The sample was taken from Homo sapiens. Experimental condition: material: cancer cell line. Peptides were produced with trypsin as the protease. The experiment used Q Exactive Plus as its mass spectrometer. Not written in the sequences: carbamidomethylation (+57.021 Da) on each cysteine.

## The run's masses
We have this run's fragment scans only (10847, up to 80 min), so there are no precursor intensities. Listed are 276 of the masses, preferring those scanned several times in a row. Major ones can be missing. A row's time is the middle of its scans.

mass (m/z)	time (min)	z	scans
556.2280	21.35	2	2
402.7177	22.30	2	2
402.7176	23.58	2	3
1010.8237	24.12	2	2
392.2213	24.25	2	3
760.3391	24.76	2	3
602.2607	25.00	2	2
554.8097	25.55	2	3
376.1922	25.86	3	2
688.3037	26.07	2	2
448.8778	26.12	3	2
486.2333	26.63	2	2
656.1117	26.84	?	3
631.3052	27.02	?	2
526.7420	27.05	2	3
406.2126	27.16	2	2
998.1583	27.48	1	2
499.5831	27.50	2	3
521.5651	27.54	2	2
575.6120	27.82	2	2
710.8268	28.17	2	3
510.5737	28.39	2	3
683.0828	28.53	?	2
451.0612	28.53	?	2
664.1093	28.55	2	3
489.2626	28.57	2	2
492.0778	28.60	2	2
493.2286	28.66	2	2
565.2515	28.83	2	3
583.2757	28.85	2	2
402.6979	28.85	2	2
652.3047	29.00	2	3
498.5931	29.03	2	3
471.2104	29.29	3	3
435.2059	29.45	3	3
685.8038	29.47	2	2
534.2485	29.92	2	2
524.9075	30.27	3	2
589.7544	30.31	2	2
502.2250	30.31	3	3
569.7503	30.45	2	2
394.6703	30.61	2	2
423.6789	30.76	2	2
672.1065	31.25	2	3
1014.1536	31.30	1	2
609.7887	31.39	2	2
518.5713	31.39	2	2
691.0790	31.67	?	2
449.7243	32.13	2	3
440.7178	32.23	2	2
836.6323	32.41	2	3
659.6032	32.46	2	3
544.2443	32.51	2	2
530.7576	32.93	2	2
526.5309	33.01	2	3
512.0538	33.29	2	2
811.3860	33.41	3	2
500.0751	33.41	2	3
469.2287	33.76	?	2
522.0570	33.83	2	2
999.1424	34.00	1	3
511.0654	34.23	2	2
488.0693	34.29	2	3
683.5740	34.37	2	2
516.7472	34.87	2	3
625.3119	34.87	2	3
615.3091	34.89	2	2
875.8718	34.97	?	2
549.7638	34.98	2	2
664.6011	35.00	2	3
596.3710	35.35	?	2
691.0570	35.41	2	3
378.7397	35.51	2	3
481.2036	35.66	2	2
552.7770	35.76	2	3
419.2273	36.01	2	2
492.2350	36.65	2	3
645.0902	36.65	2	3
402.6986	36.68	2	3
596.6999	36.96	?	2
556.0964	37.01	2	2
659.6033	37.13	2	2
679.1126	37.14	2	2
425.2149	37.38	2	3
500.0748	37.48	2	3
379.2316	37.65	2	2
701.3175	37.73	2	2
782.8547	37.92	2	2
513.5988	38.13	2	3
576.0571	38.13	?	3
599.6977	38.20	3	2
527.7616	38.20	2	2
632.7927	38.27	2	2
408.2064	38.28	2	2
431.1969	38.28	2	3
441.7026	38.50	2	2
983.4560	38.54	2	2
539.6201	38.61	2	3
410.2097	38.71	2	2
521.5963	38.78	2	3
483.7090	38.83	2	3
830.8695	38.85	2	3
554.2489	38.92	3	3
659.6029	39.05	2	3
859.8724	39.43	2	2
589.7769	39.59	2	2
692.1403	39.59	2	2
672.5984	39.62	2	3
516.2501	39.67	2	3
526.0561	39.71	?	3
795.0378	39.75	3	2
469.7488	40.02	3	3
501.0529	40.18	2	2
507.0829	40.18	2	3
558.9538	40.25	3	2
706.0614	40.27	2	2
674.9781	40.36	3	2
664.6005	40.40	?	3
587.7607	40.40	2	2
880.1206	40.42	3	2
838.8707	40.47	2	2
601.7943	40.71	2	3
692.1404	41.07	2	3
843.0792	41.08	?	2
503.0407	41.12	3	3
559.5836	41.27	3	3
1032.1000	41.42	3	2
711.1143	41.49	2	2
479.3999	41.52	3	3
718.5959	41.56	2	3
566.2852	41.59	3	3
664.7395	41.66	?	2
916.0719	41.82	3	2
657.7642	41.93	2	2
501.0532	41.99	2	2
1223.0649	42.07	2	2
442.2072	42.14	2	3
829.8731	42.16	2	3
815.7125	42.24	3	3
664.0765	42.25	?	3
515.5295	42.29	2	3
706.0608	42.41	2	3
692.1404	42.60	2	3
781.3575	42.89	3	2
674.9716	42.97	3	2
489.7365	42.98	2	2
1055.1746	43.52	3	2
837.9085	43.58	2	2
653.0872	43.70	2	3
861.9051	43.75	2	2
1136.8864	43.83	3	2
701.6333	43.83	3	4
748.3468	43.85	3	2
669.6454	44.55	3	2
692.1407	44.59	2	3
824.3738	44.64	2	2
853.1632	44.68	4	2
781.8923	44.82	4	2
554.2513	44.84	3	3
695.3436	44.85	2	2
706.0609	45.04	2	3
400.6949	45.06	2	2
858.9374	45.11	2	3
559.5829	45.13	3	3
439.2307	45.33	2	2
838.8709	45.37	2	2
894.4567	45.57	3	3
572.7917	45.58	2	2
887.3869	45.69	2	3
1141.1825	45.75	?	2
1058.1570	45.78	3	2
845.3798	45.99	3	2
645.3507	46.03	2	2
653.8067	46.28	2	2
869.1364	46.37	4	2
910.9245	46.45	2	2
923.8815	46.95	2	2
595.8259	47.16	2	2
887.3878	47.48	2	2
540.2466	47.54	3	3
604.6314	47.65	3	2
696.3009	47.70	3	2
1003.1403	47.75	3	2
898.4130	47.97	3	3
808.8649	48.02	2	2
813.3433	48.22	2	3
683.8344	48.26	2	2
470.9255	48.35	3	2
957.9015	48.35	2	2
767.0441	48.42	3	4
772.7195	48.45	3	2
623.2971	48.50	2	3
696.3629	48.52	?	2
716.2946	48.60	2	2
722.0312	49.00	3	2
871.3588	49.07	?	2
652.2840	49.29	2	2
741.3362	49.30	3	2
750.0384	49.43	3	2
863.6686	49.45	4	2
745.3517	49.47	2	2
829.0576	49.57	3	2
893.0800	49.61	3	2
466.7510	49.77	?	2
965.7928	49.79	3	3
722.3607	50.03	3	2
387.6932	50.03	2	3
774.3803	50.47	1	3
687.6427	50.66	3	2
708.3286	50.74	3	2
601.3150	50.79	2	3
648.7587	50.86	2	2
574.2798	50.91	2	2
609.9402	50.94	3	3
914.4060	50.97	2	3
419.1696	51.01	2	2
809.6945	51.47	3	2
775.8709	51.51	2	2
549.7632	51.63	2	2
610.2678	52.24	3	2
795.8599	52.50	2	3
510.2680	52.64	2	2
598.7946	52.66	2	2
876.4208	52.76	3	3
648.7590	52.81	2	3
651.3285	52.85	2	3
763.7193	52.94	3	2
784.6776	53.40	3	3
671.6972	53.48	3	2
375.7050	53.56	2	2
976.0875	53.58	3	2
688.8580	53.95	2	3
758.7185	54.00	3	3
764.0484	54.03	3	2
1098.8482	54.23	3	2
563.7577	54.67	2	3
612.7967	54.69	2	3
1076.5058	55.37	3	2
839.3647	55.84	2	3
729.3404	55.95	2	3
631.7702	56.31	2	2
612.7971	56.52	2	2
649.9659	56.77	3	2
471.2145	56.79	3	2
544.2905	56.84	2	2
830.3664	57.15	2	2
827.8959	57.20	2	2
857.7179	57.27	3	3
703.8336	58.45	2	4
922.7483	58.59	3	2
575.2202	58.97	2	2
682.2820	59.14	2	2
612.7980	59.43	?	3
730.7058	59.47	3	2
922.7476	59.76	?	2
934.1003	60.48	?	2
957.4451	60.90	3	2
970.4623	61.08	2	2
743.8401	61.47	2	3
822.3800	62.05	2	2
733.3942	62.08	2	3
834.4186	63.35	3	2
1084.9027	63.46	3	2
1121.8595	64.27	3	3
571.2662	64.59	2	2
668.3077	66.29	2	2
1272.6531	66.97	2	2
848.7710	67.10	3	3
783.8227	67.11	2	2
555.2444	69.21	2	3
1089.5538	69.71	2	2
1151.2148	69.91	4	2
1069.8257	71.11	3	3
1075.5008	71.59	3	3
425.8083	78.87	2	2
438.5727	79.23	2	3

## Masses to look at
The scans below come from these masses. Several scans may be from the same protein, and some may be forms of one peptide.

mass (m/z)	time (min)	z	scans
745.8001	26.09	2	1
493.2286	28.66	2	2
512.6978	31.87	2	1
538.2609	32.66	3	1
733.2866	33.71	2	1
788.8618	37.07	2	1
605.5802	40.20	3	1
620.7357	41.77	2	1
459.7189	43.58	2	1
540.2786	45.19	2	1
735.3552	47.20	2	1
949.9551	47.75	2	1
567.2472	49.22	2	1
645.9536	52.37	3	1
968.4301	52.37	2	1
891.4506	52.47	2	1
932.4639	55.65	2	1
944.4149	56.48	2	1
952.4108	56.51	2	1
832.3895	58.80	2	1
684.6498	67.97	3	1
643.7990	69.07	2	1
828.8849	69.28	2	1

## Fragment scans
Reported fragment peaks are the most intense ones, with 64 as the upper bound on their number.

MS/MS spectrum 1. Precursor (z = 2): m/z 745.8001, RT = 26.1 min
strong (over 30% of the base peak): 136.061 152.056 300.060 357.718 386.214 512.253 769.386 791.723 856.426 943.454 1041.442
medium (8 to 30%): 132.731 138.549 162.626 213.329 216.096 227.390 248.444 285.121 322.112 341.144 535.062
Assignments: y(3) +PNR 386.214; y(10) 1041.442; b(2) +TN 216.096; y(5)-H3PO4 512.253; y(8)-H3PO4 769.386; y(9)-H3PO4 856.426; y(10)-H3PO4 943.454; b(3)-H2O 285.121
Candidates:
1) TNSM(+15.99)SSSGLGS(+79.97)PNR (confidence 0.90)
Source protein: CCR4-NOT transcription complex subunit 2 (CNOT2, Q9NZN8)

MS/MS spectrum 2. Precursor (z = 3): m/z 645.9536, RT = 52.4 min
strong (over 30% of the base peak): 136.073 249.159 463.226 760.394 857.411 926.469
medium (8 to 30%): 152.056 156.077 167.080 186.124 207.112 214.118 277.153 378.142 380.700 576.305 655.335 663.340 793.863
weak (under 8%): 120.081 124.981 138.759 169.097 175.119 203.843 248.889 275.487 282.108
Assignments: y(1) +R 175.119; y(5) 463.226; y(6) +I 576.305; y(7) +S 663.340; y(8) +P 760.394; y(8)(2+) 380.700; b(2) +IY 277.153; y(10)-H3PO4 926.469; a(2) 249.159; internal AP 169.097; F immonium 120.081; Y immonium 136.073
Candidates:
1) IYSFTDNAPS(+79.97)PSIGGSSR (confidence 0.90)
Source protein: Zinc finger protein 609 (ZNF609, O15014)

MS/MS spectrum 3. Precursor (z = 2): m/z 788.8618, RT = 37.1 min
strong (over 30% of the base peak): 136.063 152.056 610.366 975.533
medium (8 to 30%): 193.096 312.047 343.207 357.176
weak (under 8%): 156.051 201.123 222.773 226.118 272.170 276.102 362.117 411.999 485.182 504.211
Assignments: y(2) +PR 272.170; y(3) +A 343.207; y(6) +PGL 610.366; b(3) +VEQ 357.176; b(4) +M(+15.99) 504.211; y(10)-H3PO4 975.533; a(2) 201.123; internal PQ 226.118; internal QM(+15.99) 276.102
Candidates:
1) VEQM(+15.99)PQAS(+79.97)PGLAPR (confidence 0.90)
Source protein: MICAL-like protein 1 (MICALL1, Q8N3F8)

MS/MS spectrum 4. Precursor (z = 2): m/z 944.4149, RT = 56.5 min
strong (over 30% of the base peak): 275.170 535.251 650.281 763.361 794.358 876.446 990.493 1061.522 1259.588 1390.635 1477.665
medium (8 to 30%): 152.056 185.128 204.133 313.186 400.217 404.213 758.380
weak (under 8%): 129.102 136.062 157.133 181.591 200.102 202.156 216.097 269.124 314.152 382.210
Assignments: y(2) +GK 204.133; y(3) +A 275.170; y(4) +E 404.213; y(5) +M 535.251; y(6) +D 650.281; y(7) +I 763.361; y(8) +L 876.446; y(9) +N 990.493; y(10) +A 1061.522; b(2) +IA 185.128; b(3) +Q 313.186; b(4) +S 400.217; y(1)-H2O 129.102; y(12)-H3PO4 1259.588; y(13)-H3PO4 1390.635; y(14)-H3PO4 1477.665; b(4)-H2O 382.210; a(2) 157.133; internal AQ 200.102; internal QS 216.097
Candidates:
1) IAQSMS(+79.97)EANLIDMEAGK (confidence 0.99)
Source protein: Metastasis-associated in colon cancer protein 1 (MACC1, Q6ZN28)

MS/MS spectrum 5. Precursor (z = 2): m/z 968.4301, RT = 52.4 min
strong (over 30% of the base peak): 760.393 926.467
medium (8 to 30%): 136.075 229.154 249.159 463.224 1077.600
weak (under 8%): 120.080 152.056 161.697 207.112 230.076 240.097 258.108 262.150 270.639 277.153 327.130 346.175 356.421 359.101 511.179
The same neutral mass as scan 2, in a different charge state and at about the same time. The peaks in common include scan 2's b(2), y(5) and y(8).
Assignments: y(2) +SR 262.150; y(5) +GGS 463.224; y(8) +PSI 760.393; b(2) +IY 277.153; y(10)-H3PO4 926.467; b(3)-H2O 346.175; a(2) 249.159; internal DN 230.076; F immonium 120.080; Y immonium 136.075
Candidates:
1) IYSFTDNAPS(+79.97)PSIGGSSR (confidence 0.90)
Source protein: Zinc finger protein 609 (ZNF609, O15014)

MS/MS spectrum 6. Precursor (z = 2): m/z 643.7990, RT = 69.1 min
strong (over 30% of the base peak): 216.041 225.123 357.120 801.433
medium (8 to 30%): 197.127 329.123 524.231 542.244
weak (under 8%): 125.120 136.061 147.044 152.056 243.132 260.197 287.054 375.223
Assignments: y(2) +LK 260.197; y(3) +D 375.223; y(7) 801.433; b(2)-H3PO4 225.123; internal LE 243.132; internal PSLED 542.244
Candidates:
1) (+42.01)-S(+79.97)LYPSLEDLK (confidence 0.55)
2) (+42.01)-SLY(+79.97)PSLEDLK (confidence 0.35)
Source protein: Syntenin-1 (SDCBP, O00560) (or a close relative)

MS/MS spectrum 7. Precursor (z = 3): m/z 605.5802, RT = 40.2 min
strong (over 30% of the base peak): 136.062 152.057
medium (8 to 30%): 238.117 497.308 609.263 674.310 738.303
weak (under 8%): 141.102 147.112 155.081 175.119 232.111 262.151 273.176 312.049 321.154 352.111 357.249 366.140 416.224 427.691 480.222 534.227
Assignments: y(1) +R 175.119; y(2) +S 262.151; y(4) +AM(+15.99) 480.222; y(5) +E 609.263; y(6) +E 738.303; y(4)-CH4SO 416.224; y(6)-CH4SO 674.310
Candidates:
1) ENAS(+79.97)PAPGTTAEEAM(+15.99)SR (confidence 0.70)
2) ENASPAPGT(+79.97)TAEEAM(+15.99)SR (confidence 0.10)
3) ENASPAPGTT(+79.97)AEEAM(+15.99)SR (confidence 0.10)
Source protein: Large proline-rich protein BAG6 (BAG6, P46379)

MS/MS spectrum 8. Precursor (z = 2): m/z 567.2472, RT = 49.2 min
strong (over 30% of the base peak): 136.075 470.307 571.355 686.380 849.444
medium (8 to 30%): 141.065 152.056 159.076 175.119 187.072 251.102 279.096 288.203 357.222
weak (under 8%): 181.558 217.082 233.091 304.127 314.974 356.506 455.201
Assignments: y(1) +R 175.119; y(2) +L 288.203; y(3) +S(+79.97) 455.201; b(2) +AD 187.072; y(3)-H3PO4 357.222; y(4)-H3PO4 470.307; y(5)-H3PO4 571.355; y(6)-H3PO4 686.380; y(7)-H3PO4 849.444; a(2) 159.076; internal DT 217.082; internal DY-CO 251.102; internal DY 279.096; Y immonium 136.075
Candidates:
1) ADYDTLS(+79.97)LR (confidence 0.99)
Source protein: Plakophilin-3 (PKP3, Q9Y446)

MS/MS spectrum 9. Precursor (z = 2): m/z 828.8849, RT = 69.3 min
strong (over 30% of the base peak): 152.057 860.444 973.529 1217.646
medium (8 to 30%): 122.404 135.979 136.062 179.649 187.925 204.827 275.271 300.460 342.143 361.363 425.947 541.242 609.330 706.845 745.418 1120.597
Assignments: y(6) 745.418; y(7) +D 860.444; y(8) +L 973.529; y(9) +F 1120.597; y(10) +P 1217.646; y(10)(2+) 609.330; b(4)-H3PO4 342.143
Candidates:
1) S(+79.97)ASNPFLDDITQLR (confidence 0.50)
2) SAS(+79.97)NPFLDDITQLR (confidence 0.40)
Source protein: Metastasis-associated in colon cancer protein 1 (MACC1, Q6ZN28)

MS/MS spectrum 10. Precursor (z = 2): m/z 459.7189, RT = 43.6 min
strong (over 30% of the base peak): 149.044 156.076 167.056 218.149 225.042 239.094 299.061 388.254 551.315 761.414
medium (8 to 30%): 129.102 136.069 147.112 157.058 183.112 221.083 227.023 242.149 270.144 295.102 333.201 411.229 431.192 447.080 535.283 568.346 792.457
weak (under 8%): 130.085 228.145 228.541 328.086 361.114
Assignments: no ion series assigned
Candidates: unidentified

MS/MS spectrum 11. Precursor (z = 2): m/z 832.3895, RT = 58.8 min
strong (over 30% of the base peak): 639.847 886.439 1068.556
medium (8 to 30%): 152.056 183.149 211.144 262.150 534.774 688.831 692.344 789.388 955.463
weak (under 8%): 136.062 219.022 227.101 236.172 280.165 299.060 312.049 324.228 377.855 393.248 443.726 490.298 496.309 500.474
Assignments: y(2) +SR 262.150; y(6) 692.344; y(7) +P 789.388; y(8) +P 886.439; y(8)(2+) 443.726; y(12)(2+) 688.831; y(9)-H3PO4 955.463; y(10)-H3PO4 1068.556; y(10)-H3PO4(2+) 534.774; y(12)-H3PO4(2+) 639.847; internal PL-CO 183.149; internal PL 211.144; internal EP 227.101; internal PLL 324.228
Candidates:
1) ASEPLLS(+79.97)PPPFGESR (confidence 0.99)
Source protein: Histone-lysine N-methyltransferase 2D (KMT2D, O14686)

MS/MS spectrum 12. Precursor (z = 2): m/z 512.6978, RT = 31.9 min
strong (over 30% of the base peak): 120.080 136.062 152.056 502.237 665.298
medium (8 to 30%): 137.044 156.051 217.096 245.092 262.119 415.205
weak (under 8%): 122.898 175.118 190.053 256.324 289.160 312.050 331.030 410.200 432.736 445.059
Assignments: y(1) +R 175.118; y(3) +GG 289.160; b(2) +FN 262.119; y(5)-H3PO4 415.205; y(6)-H3PO4 502.237; y(7)-H3PO4 665.298; b(2)-NH3 245.092; F immonium 120.080
Candidates:
1) FNYSGS(+79.97)GGR (confidence 0.80)
2) FNYS(+79.97)GSGGR (confidence 0.15)
Source protein: Interleukin enhancer-binding factor 3 (ILF3, Q12906)

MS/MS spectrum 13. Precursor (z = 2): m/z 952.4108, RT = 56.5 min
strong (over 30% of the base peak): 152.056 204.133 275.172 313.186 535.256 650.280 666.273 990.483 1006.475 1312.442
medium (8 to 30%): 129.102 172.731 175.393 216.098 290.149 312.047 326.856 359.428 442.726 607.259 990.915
Against scan 4, this peptide measures about 15.99 Da heavier. Recurring here: scan 4's b(3), y(2), y(3), y(5), y(6) and y(9).
Assignments: y(2) +GK 204.133; y(3) +A 275.172; y(5) +ME 535.256; y(6) +D 650.280; y(9) +NLI 990.483; b(3) +IAQ 313.186; y(1)-H2O 129.102; internal QS 216.098
Candidates:
1) IAQSM(+15.99)S(+79.97)EANLIDMEAGK (confidence 0.70)
2) IAQS(+79.97)M(+15.99)SEANLIDMEAGK (confidence 0.20)
Source protein: Metastasis-associated in colon cancer protein 1 (MACC1, Q6ZN28)

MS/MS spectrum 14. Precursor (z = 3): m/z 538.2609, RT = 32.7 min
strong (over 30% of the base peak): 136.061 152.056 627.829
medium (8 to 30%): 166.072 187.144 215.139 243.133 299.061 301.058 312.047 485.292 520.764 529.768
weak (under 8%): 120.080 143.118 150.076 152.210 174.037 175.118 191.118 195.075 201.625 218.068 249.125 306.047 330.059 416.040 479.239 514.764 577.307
Assignments: no ion series assigned
Candidates: no peptide assigned

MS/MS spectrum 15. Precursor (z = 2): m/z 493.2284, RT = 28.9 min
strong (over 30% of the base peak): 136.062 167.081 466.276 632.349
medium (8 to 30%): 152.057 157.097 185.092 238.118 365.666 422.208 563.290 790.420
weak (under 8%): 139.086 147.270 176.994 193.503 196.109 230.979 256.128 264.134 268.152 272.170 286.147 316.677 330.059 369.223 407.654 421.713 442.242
Assignments: y(2) +PR 272.170; y(3) +P 369.223; y(4) +P 466.276; y(6)(2+) +PS(+79.97) 365.666; b(2) +PS 185.092; b(3) +A 256.128; y(5)-H3PO4(2+) 268.152; y(6)-H3PO4 632.349; y(6)-H3PO4(2+) 316.677; y(8)-H3PO4 790.420; b(2)-H2O 167.081; b(3)-H2O 238.118; a(2) 157.097
Candidates:
1) PSAPS(+79.97)PPPR (confidence 0.90)

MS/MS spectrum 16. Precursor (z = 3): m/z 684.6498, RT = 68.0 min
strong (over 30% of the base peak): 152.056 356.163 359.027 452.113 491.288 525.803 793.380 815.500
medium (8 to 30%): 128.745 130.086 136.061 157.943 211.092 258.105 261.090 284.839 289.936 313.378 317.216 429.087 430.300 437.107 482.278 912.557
Assignments: y(3) +GLK 317.216; y(4) +I 430.300; y(8) 815.500; y(9) +P 912.557; b(3) +(-17.03)-QLM 356.163; y(1)-NH3 130.086; y(10)-H3PO4(2+) 491.288
Candidates:
1) (-17.03)-QLMEQDASSS(+79.97)PSAQVIGLK (confidence 0.75)
2) (-17.03)-QLMEQDAS(+79.97)SSPSAQVIGLK (confidence 0.05)
3) (-17.03)-QLMEQDASS(+79.97)SPSAQVIGLK (confidence 0.05)
Source protein: Oxysterol-binding protein-related protein 3 (OSBPL3, Q9H4L5)

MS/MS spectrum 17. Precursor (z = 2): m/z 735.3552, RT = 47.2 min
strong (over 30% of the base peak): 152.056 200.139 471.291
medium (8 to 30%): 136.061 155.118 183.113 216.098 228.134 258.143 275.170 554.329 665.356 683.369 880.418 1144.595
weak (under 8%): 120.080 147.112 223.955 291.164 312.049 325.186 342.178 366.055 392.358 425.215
Assignments: y(1) +K 147.112; y(2) +Q 275.170; y(4) +PV 471.291; y(7) +VET(+79.97) 880.418; b(2) +NI 228.134; b(3) +N 342.178; y(2)-NH3 258.143; y(5)-H3PO4 554.329; y(6)-H3PO4 683.369; y(10)-H3PO4 1144.595; b(4)-H2O 425.215; a(2) 200.139; internal NT 216.098; internal PVQ 325.186; F immonium 120.080
Candidates:
1) NINTFVET(+79.97)PVQK (confidence 0.99)
Source protein: Proliferation marker protein Ki-67 (MKI67, P46013)

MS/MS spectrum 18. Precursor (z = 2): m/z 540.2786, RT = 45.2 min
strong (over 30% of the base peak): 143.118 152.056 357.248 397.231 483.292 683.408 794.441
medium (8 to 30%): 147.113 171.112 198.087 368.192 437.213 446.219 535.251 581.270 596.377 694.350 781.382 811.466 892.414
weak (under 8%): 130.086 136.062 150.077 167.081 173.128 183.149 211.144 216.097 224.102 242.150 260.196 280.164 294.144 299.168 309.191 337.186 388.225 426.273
Assignments: y(1) +K 147.113; y(2) +I 260.196; y(3) +P 357.248; y(5) +GS(+79.97) 581.270; y(6) +L 694.350; y(7) +S 781.382; b(2) +GI 171.112; b(3) +Q 299.168; y(1)-NH3 130.086; y(4)-H3PO4 426.273; y(5)-H3PO4 483.292; y(5)-H3PO4(2+) 242.150; y(6)-H3PO4 596.377; y(7)-H3PO4 683.408; y(8)-H3PO4 811.466; y(8)-NH3 892.414; y(8)-H2O(2+) 446.219; b(4)-H2O 368.192; a(2) 143.118; internal PI-CO 183.149; internal QS-H2O 198.087; internal PI 211.144; internal QS 216.097
Candidates:
1) GIQSLGS(+79.97)PIK (confidence 0.99)
Source protein: Sciellin (SCEL, O95171)

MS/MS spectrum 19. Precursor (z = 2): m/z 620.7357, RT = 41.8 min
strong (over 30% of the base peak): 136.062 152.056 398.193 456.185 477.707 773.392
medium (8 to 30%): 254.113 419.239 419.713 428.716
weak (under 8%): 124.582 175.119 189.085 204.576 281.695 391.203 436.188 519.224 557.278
Assignments: y(1) +R 175.119; y(3) +PF 419.239; y(7)(2+) 436.188; b(2) +ST 189.085; y(7)-H3PO4 773.392; y(8)-H3PO4(2+) 477.707
Candidates:
1) STT(+79.97)PTSS(+79.97)PFR (confidence 0.60)
2) STT(+79.97)PTS(+79.97)SPFR (confidence 0.15)
3) STT(+79.97)PT(+79.97)SSPFR (confidence 0.10)
Source protein: Protein PRRC2C (PRRC2C, Q9Y520)

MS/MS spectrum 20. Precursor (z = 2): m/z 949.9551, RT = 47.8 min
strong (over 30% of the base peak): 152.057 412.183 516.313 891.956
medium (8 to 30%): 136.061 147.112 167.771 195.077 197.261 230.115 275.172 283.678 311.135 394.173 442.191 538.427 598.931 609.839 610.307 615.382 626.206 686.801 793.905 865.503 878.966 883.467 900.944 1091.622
Assignments: y(1) +K 147.112; y(2) +Q 275.172; y(4) +LQ 516.313; y(5) +V 615.382; y(9) 1091.622; b(3) +(-17.03)-QAQ 311.135; b(4) +T 412.183; b(4)-H2O 394.173
Candidates:
1) (-17.03)-QAQTQTS(+79.97)PEHLVLQQK (confidence 0.65)
2) (-17.03)-QAQTQT(+79.97)SPEHLVLQQK (confidence 0.15)
3) (-17.03)-QAQT(+79.97)QTSPEHLVLQQK (confidence 0.05)
Source protein: Cip1-interacting zinc finger protein (CIZ1, Q9ULV3)

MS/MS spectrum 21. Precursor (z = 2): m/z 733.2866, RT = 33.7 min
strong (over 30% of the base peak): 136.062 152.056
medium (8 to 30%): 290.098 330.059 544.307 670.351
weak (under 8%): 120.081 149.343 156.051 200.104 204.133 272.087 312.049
Assignments: y(2) +GK 204.133; y(6) 544.307; b(3) +SSD 290.098; y(8)-H3PO4 670.351; b(3)-H2O 272.087; internal AAG 200.104; F immonium 120.081
Candidates:
1) SSDFTCGS(+79.97)PTAAGK (confidence 0.85)
2) none of these (confidence 0.15)
Source protein: Calpastatin (CAST, P20810)

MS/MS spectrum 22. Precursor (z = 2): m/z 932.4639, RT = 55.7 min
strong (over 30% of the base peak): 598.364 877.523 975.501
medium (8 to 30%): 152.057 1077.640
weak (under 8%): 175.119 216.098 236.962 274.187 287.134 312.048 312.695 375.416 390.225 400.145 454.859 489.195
Assignments: y(1) +R 175.119; y(2) +V 274.187; y(5) +PQV 598.364; y(8) +PLS(+79.97) 975.501; b(5) 489.195; y(8)-H3PO4 877.523; y(10)-H3PO4 1077.640; b(4)-H2O 400.145; internal SQ 216.098; internal SQA 287.134
Candidates:
1) SDSQASLTVPLS(+79.97)PQVVR (confidence 0.90)
Source protein: Guanine nucleotide exchange protein SMCR8 (SMCR8, Q8TEV9)

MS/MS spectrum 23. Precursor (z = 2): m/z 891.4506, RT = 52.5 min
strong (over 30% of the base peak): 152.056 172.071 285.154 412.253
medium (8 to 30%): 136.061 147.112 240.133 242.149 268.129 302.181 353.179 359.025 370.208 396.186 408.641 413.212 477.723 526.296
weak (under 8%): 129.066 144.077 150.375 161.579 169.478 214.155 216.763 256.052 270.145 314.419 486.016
Assignments: no ion series assigned
Candidates: unknown

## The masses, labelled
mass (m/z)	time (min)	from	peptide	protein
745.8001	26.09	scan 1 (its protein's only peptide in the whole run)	TNSM(+15.99)SSSGLGS(+79.97)PNR	CNOT2 (rests on one peptide)
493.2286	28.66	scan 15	PSAPS(+79.97)PPPR	-
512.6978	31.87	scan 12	FNYSGS(+79.97)GGR (site uncertain)	ILF3
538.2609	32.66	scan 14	unknown	-
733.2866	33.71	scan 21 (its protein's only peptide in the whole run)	SSDFTCGS(+79.97)PTAAGK	CAST (rests on one peptide)
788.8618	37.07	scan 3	VEQM(+15.99)PQAS(+79.97)PGLAPR	MICALL1
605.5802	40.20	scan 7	ENAS(+79.97)PAPGTTAEEAM(+15.99)SR (site uncertain)	BAG6
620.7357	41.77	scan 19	STT(+79.97)PTSS(+79.97)PFR (site uncertain)	PRRC2C
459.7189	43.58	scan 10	unknown	-
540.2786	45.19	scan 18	GIQSLGS(+79.97)PIK	SCEL
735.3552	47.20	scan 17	NINTFVET(+79.97)PVQK	MKI67
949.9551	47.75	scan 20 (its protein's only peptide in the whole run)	(-17.03)-QAQTQTS(+79.97)PEHLVLQQK (site uncertain)	CIZ1 (rests on one peptide)
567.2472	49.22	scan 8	ADYDTLS(+79.97)LR	PKP3
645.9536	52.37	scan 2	IYSFTDNAPS(+79.97)PSIGGSSR	ZNF609
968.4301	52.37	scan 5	IYSFTDNAPS(+79.97)PSIGGSSR	ZNF609
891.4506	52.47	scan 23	unknown	-
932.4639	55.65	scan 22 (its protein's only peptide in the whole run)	SDSQASLTVPLS(+79.97)PQVVR	SMCR8 (rests on one peptide)
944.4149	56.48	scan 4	IAQSMS(+79.97)EANLIDMEAGK	MACC1
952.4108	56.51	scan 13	IAQSM(+15.99)S(+79.97)EANLIDMEAGK (site uncertain)	MACC1
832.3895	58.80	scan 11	ASEPLLS(+79.97)PPPFGESR	KMT2D
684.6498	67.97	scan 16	(-17.03)-QLMEQDASSS(+79.97)PSAQVIGLK (site uncertain)	OSBPL3
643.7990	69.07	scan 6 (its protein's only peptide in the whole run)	(+42.01)-S(+79.97)LYPSLEDLK (site uncertain)	SDCBP (or a close relative) (rests on one peptide)
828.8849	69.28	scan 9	S(+79.97)ASNPFLDDITQLR (site uncertain)	MACC1

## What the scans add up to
- Scans 4, 9 and 13: 2 peptides of Metastasis-associated in colon cancer protein 1 (MACC1, Q6ZN28). These scans cover residues 14-30 and 72-85 of its 852 residues.